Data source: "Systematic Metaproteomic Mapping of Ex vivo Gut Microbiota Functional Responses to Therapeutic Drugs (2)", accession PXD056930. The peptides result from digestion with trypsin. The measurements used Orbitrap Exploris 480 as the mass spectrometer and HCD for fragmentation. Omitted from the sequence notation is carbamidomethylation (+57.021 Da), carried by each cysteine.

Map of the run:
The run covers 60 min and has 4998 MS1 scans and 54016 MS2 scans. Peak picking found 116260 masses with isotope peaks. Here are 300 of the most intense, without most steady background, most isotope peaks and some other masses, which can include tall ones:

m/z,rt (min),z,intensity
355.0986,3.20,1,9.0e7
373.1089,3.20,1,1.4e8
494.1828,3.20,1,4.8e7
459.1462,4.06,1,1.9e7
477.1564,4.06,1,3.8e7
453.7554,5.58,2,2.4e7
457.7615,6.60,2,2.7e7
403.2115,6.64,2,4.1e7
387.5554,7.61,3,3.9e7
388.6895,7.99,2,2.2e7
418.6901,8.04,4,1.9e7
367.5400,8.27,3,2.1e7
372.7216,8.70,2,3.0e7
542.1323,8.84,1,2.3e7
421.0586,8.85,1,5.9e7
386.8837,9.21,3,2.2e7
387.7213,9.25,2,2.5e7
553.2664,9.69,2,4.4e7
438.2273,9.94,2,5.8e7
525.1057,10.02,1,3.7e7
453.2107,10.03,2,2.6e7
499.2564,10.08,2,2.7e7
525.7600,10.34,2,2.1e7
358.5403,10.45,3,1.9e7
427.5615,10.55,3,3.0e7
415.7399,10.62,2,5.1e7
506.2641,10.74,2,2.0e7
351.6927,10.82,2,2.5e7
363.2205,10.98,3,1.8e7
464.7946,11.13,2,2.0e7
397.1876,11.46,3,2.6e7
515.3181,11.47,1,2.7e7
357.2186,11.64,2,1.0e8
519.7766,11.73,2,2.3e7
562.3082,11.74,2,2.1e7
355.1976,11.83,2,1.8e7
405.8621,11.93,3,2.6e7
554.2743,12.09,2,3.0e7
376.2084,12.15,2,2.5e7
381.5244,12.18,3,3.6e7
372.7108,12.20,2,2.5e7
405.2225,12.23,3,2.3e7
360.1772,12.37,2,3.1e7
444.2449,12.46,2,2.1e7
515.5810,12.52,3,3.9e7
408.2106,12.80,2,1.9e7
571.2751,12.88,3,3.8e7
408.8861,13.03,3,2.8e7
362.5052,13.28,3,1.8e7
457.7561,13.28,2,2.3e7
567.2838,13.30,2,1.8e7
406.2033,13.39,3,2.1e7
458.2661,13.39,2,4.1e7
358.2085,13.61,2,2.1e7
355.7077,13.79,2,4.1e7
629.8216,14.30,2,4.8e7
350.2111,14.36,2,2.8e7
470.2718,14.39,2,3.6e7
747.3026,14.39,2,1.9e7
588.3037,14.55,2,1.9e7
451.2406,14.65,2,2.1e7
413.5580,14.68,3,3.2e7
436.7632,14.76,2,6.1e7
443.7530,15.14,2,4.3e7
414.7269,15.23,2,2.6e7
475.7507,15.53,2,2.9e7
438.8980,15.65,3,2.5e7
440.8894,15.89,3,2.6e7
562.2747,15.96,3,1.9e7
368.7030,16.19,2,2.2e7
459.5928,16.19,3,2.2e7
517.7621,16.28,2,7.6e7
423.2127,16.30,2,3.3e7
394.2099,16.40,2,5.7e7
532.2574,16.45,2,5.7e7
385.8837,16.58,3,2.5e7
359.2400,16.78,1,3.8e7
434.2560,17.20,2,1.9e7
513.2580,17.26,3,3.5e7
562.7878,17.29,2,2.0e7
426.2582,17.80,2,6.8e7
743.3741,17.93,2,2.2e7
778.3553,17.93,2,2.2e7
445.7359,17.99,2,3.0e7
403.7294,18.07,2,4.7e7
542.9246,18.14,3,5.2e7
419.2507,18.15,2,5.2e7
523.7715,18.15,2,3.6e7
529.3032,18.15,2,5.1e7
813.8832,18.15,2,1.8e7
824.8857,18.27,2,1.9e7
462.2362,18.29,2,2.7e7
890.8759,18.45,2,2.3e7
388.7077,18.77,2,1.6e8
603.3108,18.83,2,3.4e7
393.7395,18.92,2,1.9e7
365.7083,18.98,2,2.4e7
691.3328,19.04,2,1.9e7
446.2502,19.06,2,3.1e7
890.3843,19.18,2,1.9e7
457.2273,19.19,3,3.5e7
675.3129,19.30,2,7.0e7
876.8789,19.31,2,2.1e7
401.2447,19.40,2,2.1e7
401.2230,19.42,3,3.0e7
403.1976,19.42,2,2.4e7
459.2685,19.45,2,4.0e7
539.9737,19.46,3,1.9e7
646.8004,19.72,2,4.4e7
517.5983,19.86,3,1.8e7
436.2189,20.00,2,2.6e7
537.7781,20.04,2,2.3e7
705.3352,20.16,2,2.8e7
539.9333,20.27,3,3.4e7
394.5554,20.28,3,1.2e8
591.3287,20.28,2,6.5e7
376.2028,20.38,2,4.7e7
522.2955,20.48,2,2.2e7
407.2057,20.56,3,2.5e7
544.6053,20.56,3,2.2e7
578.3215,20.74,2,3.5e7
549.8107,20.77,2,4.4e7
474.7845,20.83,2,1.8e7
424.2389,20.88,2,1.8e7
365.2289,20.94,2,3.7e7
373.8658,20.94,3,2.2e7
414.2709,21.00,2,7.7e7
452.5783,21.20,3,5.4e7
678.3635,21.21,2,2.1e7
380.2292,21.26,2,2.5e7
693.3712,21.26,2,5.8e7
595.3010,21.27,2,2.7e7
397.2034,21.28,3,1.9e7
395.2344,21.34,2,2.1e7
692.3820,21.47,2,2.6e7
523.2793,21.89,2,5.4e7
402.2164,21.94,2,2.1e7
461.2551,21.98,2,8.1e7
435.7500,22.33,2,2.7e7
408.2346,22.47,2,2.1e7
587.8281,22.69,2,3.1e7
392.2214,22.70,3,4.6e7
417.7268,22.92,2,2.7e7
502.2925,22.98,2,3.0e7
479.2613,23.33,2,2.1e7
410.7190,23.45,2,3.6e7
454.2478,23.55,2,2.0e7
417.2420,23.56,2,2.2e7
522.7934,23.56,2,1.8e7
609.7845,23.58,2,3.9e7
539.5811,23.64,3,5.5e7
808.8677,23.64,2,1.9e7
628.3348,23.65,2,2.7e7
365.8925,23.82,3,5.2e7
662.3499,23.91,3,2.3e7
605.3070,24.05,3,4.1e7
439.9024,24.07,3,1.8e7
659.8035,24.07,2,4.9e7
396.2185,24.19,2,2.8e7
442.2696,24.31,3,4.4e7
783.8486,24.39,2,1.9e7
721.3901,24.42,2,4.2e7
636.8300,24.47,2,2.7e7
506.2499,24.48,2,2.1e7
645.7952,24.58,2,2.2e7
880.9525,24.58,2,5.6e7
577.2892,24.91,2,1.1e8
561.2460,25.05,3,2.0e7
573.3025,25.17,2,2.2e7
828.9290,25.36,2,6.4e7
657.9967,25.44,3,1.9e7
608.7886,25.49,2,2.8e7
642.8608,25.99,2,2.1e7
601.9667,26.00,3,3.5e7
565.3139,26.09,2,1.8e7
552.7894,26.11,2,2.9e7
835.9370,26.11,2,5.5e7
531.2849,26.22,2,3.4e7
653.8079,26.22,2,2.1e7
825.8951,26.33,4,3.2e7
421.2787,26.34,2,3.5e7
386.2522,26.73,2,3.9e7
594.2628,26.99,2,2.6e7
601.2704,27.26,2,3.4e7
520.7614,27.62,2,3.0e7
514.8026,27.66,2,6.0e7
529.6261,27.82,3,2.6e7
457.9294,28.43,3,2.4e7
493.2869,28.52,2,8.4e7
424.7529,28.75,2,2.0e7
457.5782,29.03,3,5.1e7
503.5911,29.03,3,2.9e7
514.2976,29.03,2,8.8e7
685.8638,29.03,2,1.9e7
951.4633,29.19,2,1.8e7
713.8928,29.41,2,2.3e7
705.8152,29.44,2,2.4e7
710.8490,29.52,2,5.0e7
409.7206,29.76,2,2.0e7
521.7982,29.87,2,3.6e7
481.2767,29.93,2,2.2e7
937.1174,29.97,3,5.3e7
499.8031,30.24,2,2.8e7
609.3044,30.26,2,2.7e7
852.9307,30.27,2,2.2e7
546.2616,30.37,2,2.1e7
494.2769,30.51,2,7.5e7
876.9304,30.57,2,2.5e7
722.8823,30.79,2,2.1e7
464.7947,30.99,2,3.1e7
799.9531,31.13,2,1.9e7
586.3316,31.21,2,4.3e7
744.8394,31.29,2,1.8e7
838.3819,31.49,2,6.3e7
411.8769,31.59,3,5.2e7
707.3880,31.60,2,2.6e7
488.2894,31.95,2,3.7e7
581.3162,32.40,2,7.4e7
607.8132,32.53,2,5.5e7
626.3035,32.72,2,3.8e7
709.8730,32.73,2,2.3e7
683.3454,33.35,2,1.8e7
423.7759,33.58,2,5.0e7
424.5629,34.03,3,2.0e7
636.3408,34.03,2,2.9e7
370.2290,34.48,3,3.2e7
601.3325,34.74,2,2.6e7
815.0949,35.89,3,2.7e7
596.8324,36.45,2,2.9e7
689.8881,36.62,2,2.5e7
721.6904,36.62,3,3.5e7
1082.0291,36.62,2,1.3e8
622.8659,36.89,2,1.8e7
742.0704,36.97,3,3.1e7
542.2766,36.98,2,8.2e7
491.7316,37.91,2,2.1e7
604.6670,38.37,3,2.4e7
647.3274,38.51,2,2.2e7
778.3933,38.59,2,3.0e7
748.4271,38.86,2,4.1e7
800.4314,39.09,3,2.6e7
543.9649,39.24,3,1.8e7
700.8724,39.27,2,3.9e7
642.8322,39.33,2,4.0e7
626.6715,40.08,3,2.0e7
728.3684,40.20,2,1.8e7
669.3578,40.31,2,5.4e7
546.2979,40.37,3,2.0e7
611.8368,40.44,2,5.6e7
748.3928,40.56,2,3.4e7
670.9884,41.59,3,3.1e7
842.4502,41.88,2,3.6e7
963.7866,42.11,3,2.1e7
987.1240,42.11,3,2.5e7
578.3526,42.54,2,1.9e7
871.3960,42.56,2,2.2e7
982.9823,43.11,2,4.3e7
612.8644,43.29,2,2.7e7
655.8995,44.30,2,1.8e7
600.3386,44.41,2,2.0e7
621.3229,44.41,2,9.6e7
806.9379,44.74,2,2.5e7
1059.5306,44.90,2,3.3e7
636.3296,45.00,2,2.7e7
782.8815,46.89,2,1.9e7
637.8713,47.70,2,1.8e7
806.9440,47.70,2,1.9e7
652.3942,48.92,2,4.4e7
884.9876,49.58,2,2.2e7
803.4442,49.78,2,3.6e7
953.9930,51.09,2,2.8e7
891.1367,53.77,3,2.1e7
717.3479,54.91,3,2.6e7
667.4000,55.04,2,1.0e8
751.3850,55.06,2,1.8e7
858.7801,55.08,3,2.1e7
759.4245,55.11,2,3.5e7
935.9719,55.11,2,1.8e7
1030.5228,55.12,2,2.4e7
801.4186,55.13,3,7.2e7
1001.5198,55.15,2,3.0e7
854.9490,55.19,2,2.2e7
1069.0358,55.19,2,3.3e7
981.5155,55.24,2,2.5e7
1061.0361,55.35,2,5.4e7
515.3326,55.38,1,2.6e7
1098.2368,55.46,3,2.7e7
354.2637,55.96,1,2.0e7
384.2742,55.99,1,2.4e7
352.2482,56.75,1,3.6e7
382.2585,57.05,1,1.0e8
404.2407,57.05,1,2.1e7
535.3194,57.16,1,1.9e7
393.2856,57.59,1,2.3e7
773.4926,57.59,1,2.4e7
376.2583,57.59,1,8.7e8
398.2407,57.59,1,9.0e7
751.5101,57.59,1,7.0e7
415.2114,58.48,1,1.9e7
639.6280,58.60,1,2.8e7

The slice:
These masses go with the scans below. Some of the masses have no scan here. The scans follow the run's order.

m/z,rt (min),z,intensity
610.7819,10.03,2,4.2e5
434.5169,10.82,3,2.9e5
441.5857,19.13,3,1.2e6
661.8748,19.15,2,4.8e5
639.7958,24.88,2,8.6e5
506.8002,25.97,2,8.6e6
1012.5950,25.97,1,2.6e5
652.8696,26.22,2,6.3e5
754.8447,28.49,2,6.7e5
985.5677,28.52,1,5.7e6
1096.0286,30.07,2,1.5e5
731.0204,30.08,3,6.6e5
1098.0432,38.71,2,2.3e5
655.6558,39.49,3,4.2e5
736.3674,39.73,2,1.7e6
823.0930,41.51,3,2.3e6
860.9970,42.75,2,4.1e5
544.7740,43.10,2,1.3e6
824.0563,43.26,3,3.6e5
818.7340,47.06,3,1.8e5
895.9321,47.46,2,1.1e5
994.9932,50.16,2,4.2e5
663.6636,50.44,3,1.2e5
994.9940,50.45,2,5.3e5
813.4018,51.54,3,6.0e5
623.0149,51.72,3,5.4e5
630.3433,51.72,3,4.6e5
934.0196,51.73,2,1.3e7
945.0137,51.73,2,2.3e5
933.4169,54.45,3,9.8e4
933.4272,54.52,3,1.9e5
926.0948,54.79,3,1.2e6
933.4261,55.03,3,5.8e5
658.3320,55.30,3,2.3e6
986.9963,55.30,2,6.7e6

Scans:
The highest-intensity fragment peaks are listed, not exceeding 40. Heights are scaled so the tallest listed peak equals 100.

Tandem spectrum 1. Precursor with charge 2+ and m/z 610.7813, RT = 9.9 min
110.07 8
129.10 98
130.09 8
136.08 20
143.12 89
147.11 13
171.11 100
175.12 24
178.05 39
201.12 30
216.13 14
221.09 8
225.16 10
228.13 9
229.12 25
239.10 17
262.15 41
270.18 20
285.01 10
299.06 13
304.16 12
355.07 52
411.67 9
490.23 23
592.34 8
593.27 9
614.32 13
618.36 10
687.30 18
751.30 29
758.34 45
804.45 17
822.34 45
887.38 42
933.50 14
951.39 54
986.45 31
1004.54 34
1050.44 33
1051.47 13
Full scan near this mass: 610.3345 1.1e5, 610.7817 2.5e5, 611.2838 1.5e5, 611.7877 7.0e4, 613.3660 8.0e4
Fragment assignments:
175.12: y1
304.16: y2
490.23: y4
751.30: y6
822.34: y7
411.67: y7(2+)
951.39: y8
1050.44: y9
171.11: b2
270.18: b3
687.30: y6-64
758.34: y7-64
887.38: y8-64
986.45: y9-64
143.12: a2
Ranking:
1) AVVEANM(ox)GEER | 0.99

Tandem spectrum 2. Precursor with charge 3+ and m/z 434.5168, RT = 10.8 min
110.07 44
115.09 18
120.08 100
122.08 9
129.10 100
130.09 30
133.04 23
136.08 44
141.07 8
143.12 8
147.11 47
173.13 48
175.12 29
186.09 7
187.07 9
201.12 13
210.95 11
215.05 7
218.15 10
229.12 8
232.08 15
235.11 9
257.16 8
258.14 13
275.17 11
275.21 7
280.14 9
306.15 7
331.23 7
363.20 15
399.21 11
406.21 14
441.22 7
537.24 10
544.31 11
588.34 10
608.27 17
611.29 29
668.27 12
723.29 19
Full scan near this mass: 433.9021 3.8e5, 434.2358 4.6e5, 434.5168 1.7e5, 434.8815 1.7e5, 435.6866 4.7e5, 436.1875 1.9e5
Fragment assignments:
175.12: y1
399.21: y3
611.29: y5
306.15: y5(2+)
232.08: b2
110.07: H immonium
133.04: C(cam) immonium
Ranking:
1) ACIDACPDSHR | 0.90

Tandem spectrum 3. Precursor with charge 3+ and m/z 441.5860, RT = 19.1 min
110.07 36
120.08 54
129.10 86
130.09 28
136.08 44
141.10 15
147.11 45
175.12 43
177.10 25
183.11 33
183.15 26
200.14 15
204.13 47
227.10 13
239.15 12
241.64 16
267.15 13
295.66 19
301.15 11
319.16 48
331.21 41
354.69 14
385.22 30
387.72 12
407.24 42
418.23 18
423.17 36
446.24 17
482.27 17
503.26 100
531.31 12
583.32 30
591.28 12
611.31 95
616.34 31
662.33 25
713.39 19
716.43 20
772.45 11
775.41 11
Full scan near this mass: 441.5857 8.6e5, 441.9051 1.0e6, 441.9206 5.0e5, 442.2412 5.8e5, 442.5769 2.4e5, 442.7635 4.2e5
Fragment assignments:
147.11: y1
204.13: y2
319.16: y3
418.23: y4
531.31: y5
772.45: y8
129.10: y1-18
130.09: y1-17
301.15: y3-18
267.15: b5-18(2+)
591.28: b6-17
295.66: b6-18(2+)
662.33: b7-17
775.41: b8-17
387.72: b8-18(2+)
200.14: a2
110.07: H immonium
Ranking:
1) QVVSHGAILVN(deam)GK | 0.99

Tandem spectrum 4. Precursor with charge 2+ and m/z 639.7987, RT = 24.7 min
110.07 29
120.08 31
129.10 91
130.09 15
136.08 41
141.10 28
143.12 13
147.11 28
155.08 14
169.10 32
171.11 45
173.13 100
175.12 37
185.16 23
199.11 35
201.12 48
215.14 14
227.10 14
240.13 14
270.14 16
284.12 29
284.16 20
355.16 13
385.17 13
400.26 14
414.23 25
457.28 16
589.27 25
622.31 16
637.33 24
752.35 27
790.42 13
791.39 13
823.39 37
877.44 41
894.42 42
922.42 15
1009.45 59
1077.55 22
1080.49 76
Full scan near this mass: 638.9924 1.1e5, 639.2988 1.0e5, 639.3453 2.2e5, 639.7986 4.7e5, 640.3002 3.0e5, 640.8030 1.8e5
Fragment assignments:
175.12: y1
637.33: y5
752.35: y6
823.39: y7
894.42: y8
1009.45: y9
1080.49: y10
589.27: y11(2+)
199.11: b2
270.14: b3
385.17: b4
171.11: a2
284.12: int. PAD
355.16: int. PADA
136.08: Y immonium
Ranking:
1) TPADAADELYGR | 0.99

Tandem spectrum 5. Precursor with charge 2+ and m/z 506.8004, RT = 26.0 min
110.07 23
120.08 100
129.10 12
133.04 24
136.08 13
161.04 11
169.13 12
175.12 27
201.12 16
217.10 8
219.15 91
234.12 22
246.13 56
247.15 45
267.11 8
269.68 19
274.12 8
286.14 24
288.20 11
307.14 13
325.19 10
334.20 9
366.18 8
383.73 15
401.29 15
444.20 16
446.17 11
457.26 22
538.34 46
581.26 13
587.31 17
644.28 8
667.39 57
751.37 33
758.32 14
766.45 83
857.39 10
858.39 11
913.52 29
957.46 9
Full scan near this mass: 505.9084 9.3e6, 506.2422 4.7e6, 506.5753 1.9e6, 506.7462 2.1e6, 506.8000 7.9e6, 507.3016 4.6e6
Fragment assignments:
175.12: y1
288.20: y2
401.29: y3
538.34: y4
269.68: y4(2+)
667.39: y5
334.20: y5(2+)
766.45: y6
383.73: y6(2+)
913.52: y7
457.26: y7(2+)
247.15: b2
325.19: y5-18(2+)
219.15: a2
267.11: int. EH
366.18: int. VEH
110.07: H immonium
120.08: F immonium
Ranking:
1) VFVEHIIR | 0.99
Further peaks fit a co-eluting peptide: CIDGIVVNAEHCK, 3+, precursor 505.57. Ions: b2 274.12, y2 307.14, y3 444.20, b4 446.17, y5 644.28, y6 758.32, y7 857.39

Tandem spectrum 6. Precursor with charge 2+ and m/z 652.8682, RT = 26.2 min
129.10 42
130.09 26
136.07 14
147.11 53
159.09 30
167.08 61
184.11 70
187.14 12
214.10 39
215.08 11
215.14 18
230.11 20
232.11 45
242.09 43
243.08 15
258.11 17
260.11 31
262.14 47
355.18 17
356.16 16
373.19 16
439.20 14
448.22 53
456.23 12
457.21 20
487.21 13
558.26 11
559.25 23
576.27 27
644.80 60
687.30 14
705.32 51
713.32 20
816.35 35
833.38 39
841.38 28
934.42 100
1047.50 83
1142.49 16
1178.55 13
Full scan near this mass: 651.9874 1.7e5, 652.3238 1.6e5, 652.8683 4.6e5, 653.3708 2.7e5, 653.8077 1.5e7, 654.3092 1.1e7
Fragment assignments:
147.11: y1
129.10: y1-18
130.09: y1-17
Ranking:
1) (pyro)-QVVSHGAILVNGK | 0.20
2) KIAEILSTWDK with an M+1 precursor | 0.15
Further peaks fit a co-eluting peptide: QMLTQEQWDK, 2+, precursor 653.81. Ions: b2 260.11, y2 262.14, b3 373.19, y3 448.22, y4 576.27, y5 705.32, y6 833.38, y7 934.42, y8 1047.50, y9 1178.55

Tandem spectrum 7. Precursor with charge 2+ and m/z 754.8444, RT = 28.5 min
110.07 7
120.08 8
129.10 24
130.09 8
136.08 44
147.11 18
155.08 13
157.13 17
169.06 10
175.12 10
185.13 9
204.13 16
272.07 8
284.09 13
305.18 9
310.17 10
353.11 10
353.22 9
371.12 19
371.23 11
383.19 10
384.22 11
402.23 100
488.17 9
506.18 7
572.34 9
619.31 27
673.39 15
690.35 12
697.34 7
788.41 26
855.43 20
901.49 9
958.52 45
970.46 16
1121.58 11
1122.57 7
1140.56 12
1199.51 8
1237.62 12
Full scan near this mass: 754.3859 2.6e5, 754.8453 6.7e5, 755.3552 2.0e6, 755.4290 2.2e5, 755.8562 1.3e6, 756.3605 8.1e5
Fragment assignments:
147.11: y1
310.17: y2
855.43: y6
970.46: y7
1140.56: y9
1237.62: y10
619.31: y10(2+)
272.07: b2
1199.51: b10
129.10: y1-18
130.09: y1-17
1122.57: y9-18
383.19: int. PGLD
136.08: Y immonium
Ranking:
1) CQ(-nh3)PGLDYRPEYK | 0.90

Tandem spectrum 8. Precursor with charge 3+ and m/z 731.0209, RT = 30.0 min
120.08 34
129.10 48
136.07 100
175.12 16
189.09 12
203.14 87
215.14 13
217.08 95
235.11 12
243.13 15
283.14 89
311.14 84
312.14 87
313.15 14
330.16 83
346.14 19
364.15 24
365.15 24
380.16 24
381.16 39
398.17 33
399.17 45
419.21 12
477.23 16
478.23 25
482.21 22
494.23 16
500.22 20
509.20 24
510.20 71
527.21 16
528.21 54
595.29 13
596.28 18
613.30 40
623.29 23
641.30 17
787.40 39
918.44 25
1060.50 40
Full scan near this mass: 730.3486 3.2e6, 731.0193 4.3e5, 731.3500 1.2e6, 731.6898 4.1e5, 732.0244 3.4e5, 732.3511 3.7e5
Fragment assignments:
175.12: y1
787.40: y7
918.44: y8
Ranking:
1) IKVGDPTDMSTQMGAQINER | 0.60

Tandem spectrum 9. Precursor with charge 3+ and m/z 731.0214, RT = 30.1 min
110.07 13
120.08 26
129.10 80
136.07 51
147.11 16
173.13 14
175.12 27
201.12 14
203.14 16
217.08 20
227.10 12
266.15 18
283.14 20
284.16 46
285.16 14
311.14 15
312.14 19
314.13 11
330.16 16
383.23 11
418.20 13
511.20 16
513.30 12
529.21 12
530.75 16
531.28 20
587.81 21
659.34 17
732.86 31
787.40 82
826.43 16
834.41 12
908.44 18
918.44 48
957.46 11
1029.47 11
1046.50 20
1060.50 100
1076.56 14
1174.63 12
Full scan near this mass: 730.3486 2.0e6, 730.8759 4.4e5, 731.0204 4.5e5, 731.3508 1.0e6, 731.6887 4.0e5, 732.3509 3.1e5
Fragment assignments:
175.12: y1
418.20: y3
531.28: y4
266.15: y4(2+)
659.34: y5
787.40: y7
918.44: y8
1046.50: y9
513.30: b5
826.43: b8
957.46: b9
1029.47: y9-17
314.13: int. DPT
Ranking:
1) IKVGDPTDMSTQMGAQINER | 0.99

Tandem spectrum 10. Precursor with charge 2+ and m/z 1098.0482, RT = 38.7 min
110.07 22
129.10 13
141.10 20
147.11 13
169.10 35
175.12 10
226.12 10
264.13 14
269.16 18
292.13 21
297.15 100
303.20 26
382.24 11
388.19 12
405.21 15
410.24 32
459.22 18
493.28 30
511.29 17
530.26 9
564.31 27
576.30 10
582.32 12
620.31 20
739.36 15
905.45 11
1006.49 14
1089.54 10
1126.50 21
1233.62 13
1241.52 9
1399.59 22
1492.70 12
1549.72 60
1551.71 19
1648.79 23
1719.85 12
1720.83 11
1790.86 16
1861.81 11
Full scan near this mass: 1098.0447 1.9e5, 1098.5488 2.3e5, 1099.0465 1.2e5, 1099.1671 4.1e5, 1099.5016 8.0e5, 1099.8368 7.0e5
Fragment assignments:
175.12: y1
405.21: b3
1719.85: b14
1790.86: b15
459.22: y4-17
388.19: b3-17
1089.54: precursor-17(2+)
Ranking:
1) EKFEKIGWEVIEACAETR | 0.20
2) M(ox)WPQPRLPPRPAMSEETR | 0.15

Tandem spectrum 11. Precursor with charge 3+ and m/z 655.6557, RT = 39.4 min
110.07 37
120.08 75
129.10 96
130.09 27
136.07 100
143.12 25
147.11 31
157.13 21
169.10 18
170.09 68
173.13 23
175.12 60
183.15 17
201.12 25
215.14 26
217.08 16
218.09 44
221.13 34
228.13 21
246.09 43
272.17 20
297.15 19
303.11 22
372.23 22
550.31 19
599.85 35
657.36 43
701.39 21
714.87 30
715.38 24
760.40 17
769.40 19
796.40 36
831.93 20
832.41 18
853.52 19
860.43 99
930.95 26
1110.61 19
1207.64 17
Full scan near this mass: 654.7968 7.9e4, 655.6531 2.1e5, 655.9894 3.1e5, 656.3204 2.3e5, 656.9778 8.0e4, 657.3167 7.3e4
Fragment assignments:
175.12: y1
372.23: y6(2+)
550.31: y10(2+)
599.85: y11(2+)
657.36: y12(2+)
714.87: y13(2+)
796.40: y14(2+)
831.93: y15(2+)
860.43: y16(2+)
246.09: b2
303.11: b3
218.09: a2
136.07: Y immonium
Ranking:
1) NMGAYDDVAVADALRVER | 0.99

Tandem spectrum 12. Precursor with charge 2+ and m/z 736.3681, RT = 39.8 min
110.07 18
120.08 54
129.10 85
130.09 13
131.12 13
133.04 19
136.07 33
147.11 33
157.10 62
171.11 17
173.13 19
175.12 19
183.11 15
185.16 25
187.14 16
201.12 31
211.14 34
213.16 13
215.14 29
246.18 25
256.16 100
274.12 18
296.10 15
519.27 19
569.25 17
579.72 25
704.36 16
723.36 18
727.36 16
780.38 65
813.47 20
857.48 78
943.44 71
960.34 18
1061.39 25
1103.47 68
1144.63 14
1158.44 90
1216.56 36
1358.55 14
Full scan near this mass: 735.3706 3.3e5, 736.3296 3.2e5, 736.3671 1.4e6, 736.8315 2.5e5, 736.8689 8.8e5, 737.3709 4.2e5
Fragment assignments:
147.11: y1
246.18: y2
519.27: y5
723.36: y7
780.38: y8
943.44: y9
1103.47: y10
1216.56: y11
157.10: b2
256.16: b3
130.09: y1-17
129.10: a2
727.36: precursor-18(2+)
185.16: int. VL-28
213.16: int. VL
120.08: F immonium
133.04: C(cam) immonium
136.07: Y immonium
Ranking:
1) GVVLCYGGFSADVK | 0.99

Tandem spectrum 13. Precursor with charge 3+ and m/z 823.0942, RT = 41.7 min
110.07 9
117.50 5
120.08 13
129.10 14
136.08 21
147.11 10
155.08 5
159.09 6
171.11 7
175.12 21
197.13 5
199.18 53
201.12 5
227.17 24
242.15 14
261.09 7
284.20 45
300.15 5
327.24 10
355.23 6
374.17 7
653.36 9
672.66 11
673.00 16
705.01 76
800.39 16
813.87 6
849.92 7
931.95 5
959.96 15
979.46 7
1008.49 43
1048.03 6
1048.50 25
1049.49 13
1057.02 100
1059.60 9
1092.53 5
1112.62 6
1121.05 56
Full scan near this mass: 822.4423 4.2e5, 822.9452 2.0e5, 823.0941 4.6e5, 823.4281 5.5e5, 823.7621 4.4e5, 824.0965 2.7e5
Fragment assignments:
175.12: y1
800.39: y14(2+)
849.92: y15(2+)
959.96: y17(2+)
1008.49: y18(2+)
1057.02: y19(2+)
1092.53: y20(2+)
1121.05: y21(2+)
227.17: b2
284.20: b3
355.23: b4
1048.50: y19-17(2+)
199.18: a2
327.24: a4
155.08: int. PG
171.11: int. IG
242.15: int. IGA
300.15: int. EAV
136.08: Y immonium
Ranking:
1) LIGAPPGYVGYEEGGYLTEAVRR | 0.90

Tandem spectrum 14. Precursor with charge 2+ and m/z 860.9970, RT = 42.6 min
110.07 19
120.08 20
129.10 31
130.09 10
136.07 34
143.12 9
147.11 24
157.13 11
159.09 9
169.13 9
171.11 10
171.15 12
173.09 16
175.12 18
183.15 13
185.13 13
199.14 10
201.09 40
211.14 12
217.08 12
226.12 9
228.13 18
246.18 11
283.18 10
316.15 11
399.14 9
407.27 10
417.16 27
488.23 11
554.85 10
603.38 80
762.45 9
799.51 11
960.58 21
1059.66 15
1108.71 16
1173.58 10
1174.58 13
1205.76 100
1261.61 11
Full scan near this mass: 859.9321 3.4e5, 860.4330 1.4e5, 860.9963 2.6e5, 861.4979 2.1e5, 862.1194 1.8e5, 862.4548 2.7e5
Fragment assignments:
147.11: y1
246.18: y2
799.51: y8
1108.71: y11
554.85: y11(2+)
1205.76: y12
603.38: y12(2+)
201.09: b2
417.16: b4
129.10: y1-18
130.09: y1-17
173.09: a2
143.12: int. GL-28
171.11: int. GL
171.15: int. VV-28
183.15: int. PL-28
199.14: int. VV
211.14: int. PL
217.08: int. TD
316.15: int. TDV
Ranking:
1) AETDVPPLVGQGLVVVK | 0.90

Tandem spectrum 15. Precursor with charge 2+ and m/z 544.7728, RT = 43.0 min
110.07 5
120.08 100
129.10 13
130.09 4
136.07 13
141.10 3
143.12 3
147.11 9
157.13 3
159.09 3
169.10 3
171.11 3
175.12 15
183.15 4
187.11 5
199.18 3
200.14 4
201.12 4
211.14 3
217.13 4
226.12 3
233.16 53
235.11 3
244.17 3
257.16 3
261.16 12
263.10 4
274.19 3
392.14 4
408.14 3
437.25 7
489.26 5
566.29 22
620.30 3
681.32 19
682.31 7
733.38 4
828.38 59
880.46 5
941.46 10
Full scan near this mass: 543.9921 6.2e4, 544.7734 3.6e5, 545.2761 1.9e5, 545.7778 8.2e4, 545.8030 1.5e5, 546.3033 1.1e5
Fragment assignments:
175.12: y1
274.19: y2
437.25: y3
566.29: y4
681.32: y5
828.38: y6
941.46: y7
261.16: b2
257.16: y2-17
233.16: a2
235.11: int. FD-28
263.10: int. FD
392.14: int. FDE
408.14: int. DEY
120.08: F immonium
136.07: Y immonium
Ranking:
1) FLFDEYVR | 0.99

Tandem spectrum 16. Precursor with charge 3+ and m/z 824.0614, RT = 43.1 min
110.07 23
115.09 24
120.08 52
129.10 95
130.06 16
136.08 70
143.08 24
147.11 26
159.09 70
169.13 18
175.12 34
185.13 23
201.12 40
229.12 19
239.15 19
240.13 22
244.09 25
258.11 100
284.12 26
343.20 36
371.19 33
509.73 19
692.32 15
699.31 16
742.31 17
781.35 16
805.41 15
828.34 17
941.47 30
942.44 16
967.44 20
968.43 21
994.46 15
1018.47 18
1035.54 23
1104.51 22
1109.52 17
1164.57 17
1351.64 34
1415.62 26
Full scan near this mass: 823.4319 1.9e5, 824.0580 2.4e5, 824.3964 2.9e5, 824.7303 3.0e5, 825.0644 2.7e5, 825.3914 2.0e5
Fragment assignments:
147.11: y1
742.31: y6
1415.62: y11
143.08: b2
258.11: b3
371.19: b4
129.10: y1-18
201.12: y2-17
1351.64: y11-64
699.31: y11-18(2+)
115.09: a2
343.20: a4
136.08: Y immonium
159.09: W immonium
Ranking:
1) AADILWEQKPNYWIM(ox)TEM(ox)AK | 0.90

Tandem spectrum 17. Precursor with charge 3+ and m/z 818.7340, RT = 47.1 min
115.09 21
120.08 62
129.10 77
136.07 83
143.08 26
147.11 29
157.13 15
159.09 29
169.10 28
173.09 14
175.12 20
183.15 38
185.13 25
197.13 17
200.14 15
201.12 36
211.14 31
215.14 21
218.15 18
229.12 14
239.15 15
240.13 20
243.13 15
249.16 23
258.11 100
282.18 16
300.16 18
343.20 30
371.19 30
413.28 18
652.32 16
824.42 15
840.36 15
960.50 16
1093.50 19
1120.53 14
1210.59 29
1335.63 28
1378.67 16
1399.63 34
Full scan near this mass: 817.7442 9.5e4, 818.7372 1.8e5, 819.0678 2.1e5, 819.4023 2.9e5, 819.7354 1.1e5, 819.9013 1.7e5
Against scan 16, the neutral mass is about 15.98 Da lighter. Shared peaks include scan 16's b2, b3, b4 and y1. Moved by the same mass: scan 16's y11 to 1399.63.
Fragment assignments:
147.11: y1
218.15: y2
1399.63: y11
143.08: b2
258.11: b3
371.19: b4
129.10: y1-18
200.14: y2-18
201.12: y2-17
1335.63: y11-64
115.09: a2
343.20: a4
300.16: int. ADI
136.07: Y immonium
159.09: W immonium
Ranking:
1) AADILWEQKPNYWIM(ox)TEMAK | 0.80
2) AADILWEQKPNYWIMTEM(ox)AK | 0.10

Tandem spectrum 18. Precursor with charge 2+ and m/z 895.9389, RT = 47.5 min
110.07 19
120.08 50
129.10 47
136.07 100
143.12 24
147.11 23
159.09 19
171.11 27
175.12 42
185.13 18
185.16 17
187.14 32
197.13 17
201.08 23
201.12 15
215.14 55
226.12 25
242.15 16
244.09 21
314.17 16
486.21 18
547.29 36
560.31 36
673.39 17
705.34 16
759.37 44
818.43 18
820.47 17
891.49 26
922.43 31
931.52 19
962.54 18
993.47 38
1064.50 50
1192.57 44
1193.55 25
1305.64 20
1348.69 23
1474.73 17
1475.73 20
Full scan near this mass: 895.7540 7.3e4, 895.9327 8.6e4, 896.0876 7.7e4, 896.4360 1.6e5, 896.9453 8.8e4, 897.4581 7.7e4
Fragment assignments:
175.12: y1
547.29: y4
759.37: y6
922.43: y7
993.47: y8
1064.50: y9
1192.57: y10
1305.64: y11
171.11: b2
486.21: b5
143.12: a2
185.13: int. AI
242.15: int. IQ
136.07: Y immonium
159.09: W immonium
Ranking:
1) GIEDAIQAAYPDWSVR | 0.50
2) GIEDALQAAYPDWSVR | 0.50

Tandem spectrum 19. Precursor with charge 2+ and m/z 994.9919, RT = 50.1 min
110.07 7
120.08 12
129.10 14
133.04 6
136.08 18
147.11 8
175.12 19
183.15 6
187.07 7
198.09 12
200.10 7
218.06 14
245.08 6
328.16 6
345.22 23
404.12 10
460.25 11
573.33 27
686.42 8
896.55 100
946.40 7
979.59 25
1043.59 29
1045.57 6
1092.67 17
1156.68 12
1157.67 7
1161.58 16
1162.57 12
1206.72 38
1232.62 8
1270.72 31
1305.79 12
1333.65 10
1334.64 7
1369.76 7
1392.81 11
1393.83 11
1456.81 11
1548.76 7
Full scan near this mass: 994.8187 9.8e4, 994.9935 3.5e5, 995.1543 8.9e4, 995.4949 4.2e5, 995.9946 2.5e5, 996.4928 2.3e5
Fragment assignments:
175.12: y1
345.22: y3
460.25: y4
573.33: y5
686.42: y6
896.55: y8
1043.59: y9
1156.68: y10
1270.72: y11
1369.76: y12
1456.81: y13
218.06: b2
404.12: b4
946.40: b9
979.59: y9-64
1092.67: y10-64
1206.72: y11-64
1305.79: y12-64
1392.81: y13-64
187.07: int. AD
245.08: int. DE
133.04: C(cam) immonium
Ranking:
1) GCADESVNLM(ox)PLILDAVR | 0.99

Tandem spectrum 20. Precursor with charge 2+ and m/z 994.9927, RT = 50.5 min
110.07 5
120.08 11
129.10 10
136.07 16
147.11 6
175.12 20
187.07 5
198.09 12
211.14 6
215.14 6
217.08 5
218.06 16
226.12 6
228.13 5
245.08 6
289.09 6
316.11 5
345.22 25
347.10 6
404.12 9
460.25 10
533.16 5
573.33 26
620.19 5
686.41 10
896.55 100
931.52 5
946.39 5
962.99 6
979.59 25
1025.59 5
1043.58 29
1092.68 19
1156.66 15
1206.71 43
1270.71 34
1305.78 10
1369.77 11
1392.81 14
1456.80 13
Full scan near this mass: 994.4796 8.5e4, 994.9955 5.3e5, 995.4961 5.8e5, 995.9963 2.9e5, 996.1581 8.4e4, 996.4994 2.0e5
Same precursor as scan 19 and at about the same time. Recurring here: scan 19's y5, y6, y8, y9, y10, y11, y12 and y13.
Fragment assignments:
175.12: y1
345.22: y3
460.25: y4
573.33: y5
686.41: y6
896.55: y8
1043.58: y9
1156.66: y10
1270.71: y11
1369.77: y12
1456.80: y13
218.06: b2
289.09: b3
404.12: b4
533.16: b5
620.19: b6
946.39: b9
979.59: y9-64
1092.68: y10-64
1206.71: y11-64
1305.78: y12-64
1392.81: y13-64
962.99: precursor-64(2+)
187.07: int. AD
211.14: int. PL
217.08: int. ES
228.13: int. NL
245.08: int. DE
316.11: int. ADE
347.10: int. CAD
Ranking:
1) GCADESVNLM(ox)PLILDAVR | 0.99

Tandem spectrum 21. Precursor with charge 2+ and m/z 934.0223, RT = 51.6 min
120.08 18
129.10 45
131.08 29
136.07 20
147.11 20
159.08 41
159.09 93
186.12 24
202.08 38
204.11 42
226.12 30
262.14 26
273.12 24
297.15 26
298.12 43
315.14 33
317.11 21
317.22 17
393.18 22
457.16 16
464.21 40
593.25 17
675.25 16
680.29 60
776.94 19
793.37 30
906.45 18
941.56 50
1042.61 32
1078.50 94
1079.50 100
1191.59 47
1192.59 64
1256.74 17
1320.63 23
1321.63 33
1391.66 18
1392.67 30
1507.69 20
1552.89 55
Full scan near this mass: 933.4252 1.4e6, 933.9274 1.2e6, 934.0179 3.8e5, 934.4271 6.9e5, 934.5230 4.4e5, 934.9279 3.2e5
Fragment assignments:
317.22: y3
941.56: y9
1042.61: y10
1256.74: y12
1552.89: y16
776.94: y16(2+)
315.14: b2
298.12: b2-17
1321.63: b13-17
226.12: int. PGA
297.15: int. PGAA
159.09: W immonium
Ranking:
1) WQPGAATLTPSLDLVGKI | 0.90

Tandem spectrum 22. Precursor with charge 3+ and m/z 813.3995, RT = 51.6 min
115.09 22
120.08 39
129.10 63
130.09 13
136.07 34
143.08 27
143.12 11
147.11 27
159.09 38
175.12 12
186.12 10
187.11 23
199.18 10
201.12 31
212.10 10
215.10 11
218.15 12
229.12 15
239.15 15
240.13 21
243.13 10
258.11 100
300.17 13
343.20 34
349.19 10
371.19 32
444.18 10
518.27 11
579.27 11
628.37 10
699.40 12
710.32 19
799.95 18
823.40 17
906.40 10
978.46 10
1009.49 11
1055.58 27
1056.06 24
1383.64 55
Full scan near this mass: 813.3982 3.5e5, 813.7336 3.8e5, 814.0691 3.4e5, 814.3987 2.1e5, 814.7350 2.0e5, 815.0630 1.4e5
Relative to scan 16, the neutral mass is about 31.99 Da lighter. The peaks in common include that scan's b2, b3, b4 and y1. Moved by the same mass: scan 16's y6 to 710.32, y11 to 1383.64.
Fragment assignments:
147.11: y1
218.15: y2
349.19: y3
579.27: y5
710.32: y6
823.40: y7
1009.49: y8
1383.64: y11
143.08: b2
258.11: b3
371.19: b4
129.10: y1-18
130.09: y1-17
201.12: y2-17
115.09: a2
343.20: a4
212.10: int. PN
229.12: int. DI
300.17: int. LW
444.18: int. WEQ
136.07: Y immonium
159.09: W immonium
Ranking:
1) AADILWEQKPNYWIMTEMAK | 0.99

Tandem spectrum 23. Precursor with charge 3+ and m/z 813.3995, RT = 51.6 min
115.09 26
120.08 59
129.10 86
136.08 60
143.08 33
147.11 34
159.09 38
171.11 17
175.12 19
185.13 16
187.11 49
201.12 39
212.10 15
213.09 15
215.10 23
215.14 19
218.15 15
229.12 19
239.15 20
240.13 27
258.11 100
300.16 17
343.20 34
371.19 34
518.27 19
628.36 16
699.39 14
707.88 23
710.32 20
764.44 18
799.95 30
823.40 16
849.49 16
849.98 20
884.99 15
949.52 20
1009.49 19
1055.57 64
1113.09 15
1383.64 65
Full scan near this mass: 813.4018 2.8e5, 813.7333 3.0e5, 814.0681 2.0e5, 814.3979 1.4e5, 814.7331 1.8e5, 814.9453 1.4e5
Same precursor as scan 22 and at about the same time. Shared peaks include scan 22's b3, b4, y1, y2, y6, y7, y8 and y11.
Fragment assignments:
147.11: y1
218.15: y2
710.32: y6
823.40: y7
1009.49: y8
1383.64: y11
143.08: b2
258.11: b3
371.19: b4
1055.57: b9
129.10: y1-18
201.12: y2-17
115.09: a2
343.20: a4
212.10: int. PN
229.12: int. DI
136.08: Y immonium
159.09: W immonium
Ranking:
1) AADILWEQKPNYWIMTEMAK | 0.90

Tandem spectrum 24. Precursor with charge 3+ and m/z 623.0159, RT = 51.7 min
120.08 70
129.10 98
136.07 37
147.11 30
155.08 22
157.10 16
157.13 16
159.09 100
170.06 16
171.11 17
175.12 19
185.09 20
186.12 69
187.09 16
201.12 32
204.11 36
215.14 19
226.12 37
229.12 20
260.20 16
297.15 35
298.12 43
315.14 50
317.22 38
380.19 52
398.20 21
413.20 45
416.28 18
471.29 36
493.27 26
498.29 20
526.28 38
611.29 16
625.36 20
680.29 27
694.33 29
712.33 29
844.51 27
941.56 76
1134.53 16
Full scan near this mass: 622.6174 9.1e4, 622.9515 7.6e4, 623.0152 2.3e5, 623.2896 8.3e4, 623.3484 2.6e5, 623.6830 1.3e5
Same neutral mass as scan 21, in a different charge state and at about the same time. The peaks in common include scan 21's b2, y3 and y9.
Fragment assignments:
260.20: y2
317.22: y3
416.28: y4
844.51: y8
941.56: y9
471.29: y9(2+)
315.14: b2
611.29: b6
712.33: b7
298.12: b2-17
694.33: b7-18
226.12: int. PGA
297.15: int. PGAA
398.20: int. PGAAT
413.20: int. PSLD
526.28: int. PSLDL
625.36: int. PSLDLV
159.09: W immonium
Ranking:
1) WQPGAATLTPSLDLVGKI | 0.90

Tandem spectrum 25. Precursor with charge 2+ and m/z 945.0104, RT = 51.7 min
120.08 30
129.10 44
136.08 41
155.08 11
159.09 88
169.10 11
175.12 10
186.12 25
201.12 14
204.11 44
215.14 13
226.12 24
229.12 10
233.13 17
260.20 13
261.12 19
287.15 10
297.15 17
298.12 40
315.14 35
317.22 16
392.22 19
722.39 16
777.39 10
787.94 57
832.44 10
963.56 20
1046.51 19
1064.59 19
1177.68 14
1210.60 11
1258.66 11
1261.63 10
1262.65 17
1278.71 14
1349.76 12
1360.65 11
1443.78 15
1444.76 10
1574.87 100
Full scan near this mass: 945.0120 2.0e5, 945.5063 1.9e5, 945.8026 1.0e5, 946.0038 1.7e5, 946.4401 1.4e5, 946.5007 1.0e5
Relative to scan 21, the neutral mass is about 21.98 Da heavier. Shared peaks include that scan's b2 and y3. Moved by the same mass, divided by the ion's charge: scan 21's y9 to 963.56, y10 to 1064.59, y12 to 1278.71, y16 to 1574.87, y16(2+) to 787.94.
Fragment assignments:
260.20: y2
317.22: y3
963.56: y9
1064.59: y10
1177.68: y11
1278.71: y12
1349.76: y13
1574.87: y16
787.94: y16(2+)
315.14: b2
1360.65: b13
298.12: b2-17
287.15: a2
155.08: int. PG
186.12: int. GK
201.12: int. SL
215.14: int. TL
226.12: int. QP
297.15: int. PGAA
159.09: W immonium
Ranking:
1) WQPGAATLTPSLDLVGKI, carrying a sodium ion in place of a proton (+21.982 Da) at an undetermined site | 0.90

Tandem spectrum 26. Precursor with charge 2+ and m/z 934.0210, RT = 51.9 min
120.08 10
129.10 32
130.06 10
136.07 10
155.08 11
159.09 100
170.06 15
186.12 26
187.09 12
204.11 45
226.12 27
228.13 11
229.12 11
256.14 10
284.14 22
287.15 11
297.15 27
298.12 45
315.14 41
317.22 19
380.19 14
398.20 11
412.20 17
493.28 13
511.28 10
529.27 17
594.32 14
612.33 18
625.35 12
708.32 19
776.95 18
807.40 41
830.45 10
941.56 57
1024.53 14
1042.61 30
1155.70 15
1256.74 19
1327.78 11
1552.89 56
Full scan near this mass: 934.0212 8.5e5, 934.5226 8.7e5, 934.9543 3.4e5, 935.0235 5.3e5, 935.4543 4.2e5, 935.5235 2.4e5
Same neutral mass as scan 24, at another charge and at about the same time. Recurring here: scan 24's b2, y3 and y9.
Fragment assignments:
317.22: y3
941.56: y9
1042.61: y10
1155.70: y11
1256.74: y12
1327.78: y13
1552.89: y16
776.95: y16(2+)
315.14: b2
412.20: b3
298.12: b2-17
287.15: a2
155.08: int. PG
186.12: int. GK
226.12: int. QP
229.12: int. LD
297.15: int. PGAA
398.20: int. PGAAT
511.28: int. PGAATL
625.35: int. PSLDLV
159.09: W immonium
Ranking:
1) WQPGAATLTPSLDLVGKI | 0.90

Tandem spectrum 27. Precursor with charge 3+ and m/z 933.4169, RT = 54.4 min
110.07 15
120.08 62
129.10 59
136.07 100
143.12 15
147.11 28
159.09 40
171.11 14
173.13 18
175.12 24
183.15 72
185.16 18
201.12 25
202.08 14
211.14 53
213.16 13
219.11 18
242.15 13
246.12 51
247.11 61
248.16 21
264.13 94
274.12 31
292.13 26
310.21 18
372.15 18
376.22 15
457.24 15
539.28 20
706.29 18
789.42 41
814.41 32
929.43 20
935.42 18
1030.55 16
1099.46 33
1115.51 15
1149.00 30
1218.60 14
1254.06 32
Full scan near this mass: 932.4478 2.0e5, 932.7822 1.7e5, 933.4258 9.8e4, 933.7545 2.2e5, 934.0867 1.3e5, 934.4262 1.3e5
Fragment assignments:
147.11: y1
248.16: y2
376.22: y3
539.28: y4
814.41: y7
929.43: y8
1115.51: y9
1099.46: y19(2+)
1149.00: y20(2+)
1254.06: y22(2+)
292.13: b2
129.10: y1-18
274.12: b2-18
372.15: b3-17
264.13: a2
143.12: int. GL-28
171.11: int. GL
173.13: int. SI-28
183.15: int. PI-28
185.16: int. IV-28
201.12: int. SI
211.14: int. PI
213.16: int. IV
219.11: int. FA
310.21: int. PIV
120.08: F immonium
136.07: Y immonium
159.09: W immonium
Ranking:
1) QYPIVSIEDGLDESDWDGFAYQTK plus a sodium ion in place of a proton (+21.982 Da), site not determined | 0.40

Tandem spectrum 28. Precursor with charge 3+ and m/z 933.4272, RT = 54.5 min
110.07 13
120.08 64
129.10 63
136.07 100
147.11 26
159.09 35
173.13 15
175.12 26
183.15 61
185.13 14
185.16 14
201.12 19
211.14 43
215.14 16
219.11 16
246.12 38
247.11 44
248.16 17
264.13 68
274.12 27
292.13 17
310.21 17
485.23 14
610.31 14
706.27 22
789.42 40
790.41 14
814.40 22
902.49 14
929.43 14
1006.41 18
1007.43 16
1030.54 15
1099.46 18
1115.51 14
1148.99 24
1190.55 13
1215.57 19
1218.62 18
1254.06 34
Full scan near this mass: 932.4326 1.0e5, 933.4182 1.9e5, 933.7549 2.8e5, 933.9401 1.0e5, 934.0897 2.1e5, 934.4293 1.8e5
Fragment assignments:
147.11: y1
248.16: y2
610.31: y5
929.43: y8
1115.51: y9
1099.46: y19(2+)
1148.99: y20(2+)
1254.06: y22(2+)
292.13: b2
129.10: y1-18
274.12: b2-18
485.23: b4-17
264.13: a2
173.13: int. SI-28
183.15: int. PI-28
201.12: int. SI
211.14: int. PI
219.11: int. FA
310.21: int. PIV
120.08: F immonium
136.07: Y immonium
159.09: W immonium
Ranking:
1) QYPIVSIEDGLDESDWDGFAYQTK + a sodium ion in place of a proton (+21.982 Da) (site open) | 0.40

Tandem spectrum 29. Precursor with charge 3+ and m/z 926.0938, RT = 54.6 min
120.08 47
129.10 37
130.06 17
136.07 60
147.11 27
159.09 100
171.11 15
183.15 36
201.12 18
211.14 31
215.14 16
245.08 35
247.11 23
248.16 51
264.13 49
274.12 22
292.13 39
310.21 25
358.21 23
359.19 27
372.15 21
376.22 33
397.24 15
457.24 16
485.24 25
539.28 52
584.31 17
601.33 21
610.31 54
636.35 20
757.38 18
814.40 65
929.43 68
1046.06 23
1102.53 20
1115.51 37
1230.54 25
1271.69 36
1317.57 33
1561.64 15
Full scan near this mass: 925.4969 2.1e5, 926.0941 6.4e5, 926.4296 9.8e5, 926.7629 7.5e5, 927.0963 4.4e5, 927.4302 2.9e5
Fragment assignments:
147.11: y1
248.16: y2
376.22: y3
539.28: y4
610.31: y5
757.38: y6
814.40: y7
929.43: y8
1115.51: y9
1230.54: y10
1317.57: y11
1561.64: y13
292.13: b2
601.33: b5
1102.53: b10
129.10: y1-18
358.21: y3-18
359.19: y3-17
274.12: b2-18
372.15: b3-17
485.24: b4-17
584.31: b5-17
264.13: a2
171.11: int. GL
183.15: int. PI-28
201.12: int. SI
211.14: int. PI
245.08: int. ED
310.21: int. PIV
397.24: int. PIVS
120.08: F immonium
136.07: Y immonium
159.09: W immonium
Ranking:
1) QYPIVSIEDGLDESDWDGFAYQTK | 0.99

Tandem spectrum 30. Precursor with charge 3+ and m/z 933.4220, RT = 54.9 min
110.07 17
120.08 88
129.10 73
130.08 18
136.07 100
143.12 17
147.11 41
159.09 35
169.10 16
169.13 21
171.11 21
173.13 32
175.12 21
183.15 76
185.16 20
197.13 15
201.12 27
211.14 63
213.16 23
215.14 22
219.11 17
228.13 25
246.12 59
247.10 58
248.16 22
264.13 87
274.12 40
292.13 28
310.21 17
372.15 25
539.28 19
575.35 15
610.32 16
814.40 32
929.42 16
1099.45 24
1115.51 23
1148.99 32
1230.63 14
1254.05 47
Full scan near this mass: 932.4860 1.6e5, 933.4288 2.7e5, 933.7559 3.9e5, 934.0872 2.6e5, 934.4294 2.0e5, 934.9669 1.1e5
Fragment assignments:
147.11: y1
248.16: y2
539.28: y4
610.32: y5
814.40: y7
929.42: y8
1115.51: y9
1099.45: y19(2+)
1148.99: y20(2+)
1254.05: y22(2+)
292.13: b2
129.10: y1-18
130.08: y1-17
274.12: b2-18
372.15: b3-17
264.13: a2
143.12: int. GL-28
171.11: int. GL
173.13: int. SI-28
183.15: int. PI-28
185.16: int. IV-28
201.12: int. SI
211.14: int. PI
213.16: int. IV
219.11: int. FA
310.21: int. PIV
120.08: F immonium
136.07: Y immonium
159.09: W immonium
Ranking:
1) QYPIVSIEDGLDESDWDGFAYQTK and a sodium ion in place of a proton (+21.982 Da), position not fixed by the fragments | 0.40

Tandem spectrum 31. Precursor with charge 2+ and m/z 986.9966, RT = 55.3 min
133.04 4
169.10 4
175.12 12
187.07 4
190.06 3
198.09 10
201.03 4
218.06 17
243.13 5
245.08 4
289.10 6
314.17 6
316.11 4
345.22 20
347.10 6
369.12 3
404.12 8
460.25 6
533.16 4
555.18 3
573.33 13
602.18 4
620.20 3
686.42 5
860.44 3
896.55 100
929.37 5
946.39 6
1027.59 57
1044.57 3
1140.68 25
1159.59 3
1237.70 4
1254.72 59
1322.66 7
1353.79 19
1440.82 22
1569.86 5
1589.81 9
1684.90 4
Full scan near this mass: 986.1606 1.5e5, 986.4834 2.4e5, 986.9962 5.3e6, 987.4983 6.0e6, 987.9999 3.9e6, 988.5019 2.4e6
Against scan 19, the neutral mass is about 15.99 Da lighter. The peaks in common include scan 19's b4, b9, y1, y3, y4, y5, y6 and y8. Moved by the same mass: scan 19's y9 to 1027.59, y10 to 1140.68, y11 to 1254.72, y12 to 1353.79, y13 to 1440.82.
Fragment assignments:
175.12: y1
345.22: y3
460.25: y4
573.33: y5
686.42: y6
896.55: y8
1027.59: y9
1140.68: y10
1254.72: y11
1353.79: y12
1440.82: y13
1569.86: y14
1684.90: y15
218.06: b2
289.10: b3
404.12: b4
533.16: b5
620.20: b6
946.39: b9
1237.70: y11-17
602.18: b6-18
929.37: b9-17
190.06: a2
187.07: int. AD
245.08: int. DE
316.11: int. ADE
347.10: int. CAD
133.04: C(cam) immonium
Ranking:
1) GCADESVNLMPLILDAVR | 0.99

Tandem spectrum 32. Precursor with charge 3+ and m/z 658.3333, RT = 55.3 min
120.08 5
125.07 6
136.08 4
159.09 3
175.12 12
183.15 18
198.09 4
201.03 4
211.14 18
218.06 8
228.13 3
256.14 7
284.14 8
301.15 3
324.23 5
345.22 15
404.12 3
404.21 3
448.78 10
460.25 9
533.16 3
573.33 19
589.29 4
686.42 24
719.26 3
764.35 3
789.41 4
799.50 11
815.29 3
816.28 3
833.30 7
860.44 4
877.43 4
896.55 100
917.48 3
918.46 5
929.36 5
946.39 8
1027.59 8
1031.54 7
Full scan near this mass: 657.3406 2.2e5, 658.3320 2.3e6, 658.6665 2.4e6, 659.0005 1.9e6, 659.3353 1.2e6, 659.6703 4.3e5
The same neutral mass as scan 31, in a different charge state and at about the same time. Recurring here: scan 31's b9, y1, y3, y4, y5, y6, y8 and y9.
Fragment assignments:
175.12: y1
345.22: y3
460.25: y4
573.33: y5
686.42: y6
799.50: y7
896.55: y8
448.78: y8(2+)
1027.59: y9
218.06: b2
404.12: b4
533.16: b5
719.26: b7
833.30: b8
946.39: b9
815.29: b8-18
816.28: b8-17
929.36: b9-17
183.15: int. PL-28
211.14: int. PL
228.13: int. NL
301.15: int. SVN
324.23: int. PLI
Ranking:
1) GCADESVNLMPLILDAVR | 0.99

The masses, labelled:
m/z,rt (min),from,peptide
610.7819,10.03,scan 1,AVVEANM(ox)GEER
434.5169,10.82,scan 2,ACIDACPDSHR
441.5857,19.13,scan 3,QVVSHGAILVN(deam)GK
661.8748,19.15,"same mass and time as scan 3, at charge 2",QVVSHGAILVN(deam)GK
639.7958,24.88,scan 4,TPADAADELYGR
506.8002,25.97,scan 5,VFVEHIIR
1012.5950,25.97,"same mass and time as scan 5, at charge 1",VFVEHIIR
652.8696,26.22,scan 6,(pyro)-QVVSHGAILVNGK (only a guess)
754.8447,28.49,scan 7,CQ(-nh3)PGLDYRPEYK
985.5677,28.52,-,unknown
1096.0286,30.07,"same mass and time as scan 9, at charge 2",IKVGDPTDMSTQMGAQINER
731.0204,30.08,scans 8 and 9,IKVGDPTDMSTQMGAQINER
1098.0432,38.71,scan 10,EKFEKIGWEVIEACAETR (only a guess)
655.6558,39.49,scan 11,NMGAYDDVAVADALRVER
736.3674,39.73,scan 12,GVVLCYGGFSADVK
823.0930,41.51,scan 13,LIGAPPGYVGYEEGGYLTEAVRR
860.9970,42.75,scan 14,AETDVPPLVGQGLVVVK
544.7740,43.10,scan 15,FLFDEYVR
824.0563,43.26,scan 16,AADILWEQKPNYWIM(ox)TEM(ox)AK
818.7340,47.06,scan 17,AADILWEQKPNYWIM(ox)TEMAK (site uncertain)
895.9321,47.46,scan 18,GIEDAIQAAYPDWSVR (I or L uncertain)
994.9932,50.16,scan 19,GCADESVNLM(ox)PLILDAVR
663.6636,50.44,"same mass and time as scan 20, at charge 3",GCADESVNLM(ox)PLILDAVR
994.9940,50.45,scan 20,GCADESVNLM(ox)PLILDAVR
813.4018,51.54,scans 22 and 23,AADILWEQKPNYWIMTEMAK
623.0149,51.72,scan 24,WQPGAATLTPSLDLVGKI
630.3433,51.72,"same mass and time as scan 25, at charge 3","WQPGAATLTPSLDLVGKI plus a sodium ion in place of a proton (+21.982 Da), site not determined"
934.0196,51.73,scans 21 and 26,WQPGAATLTPSLDLVGKI
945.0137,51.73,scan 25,WQPGAATLTPSLDLVGKI with a sodium ion in place of a proton (+21.982 Da) (unlocalised)
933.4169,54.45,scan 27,QYPIVSIEDGLDESDWDGFAYQTK with a sodium ion in place of a proton (+21.982 Da); the site is not settled (only a guess)
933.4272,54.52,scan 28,"QYPIVSIEDGLDESDWDGFAYQTK and a sodium ion in place of a proton (+21.982 Da), position not fixed by the fragments (only a guess)"
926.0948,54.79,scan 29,QYPIVSIEDGLDESDWDGFAYQTK
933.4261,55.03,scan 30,QYPIVSIEDGLDESDWDGFAYQTK with a sodium ion in place of a proton (+21.982 Da) (unlocalised) (only a guess)
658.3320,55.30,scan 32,GCADESVNLMPLILDAVR
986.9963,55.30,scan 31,GCADESVNLMPLILDAVR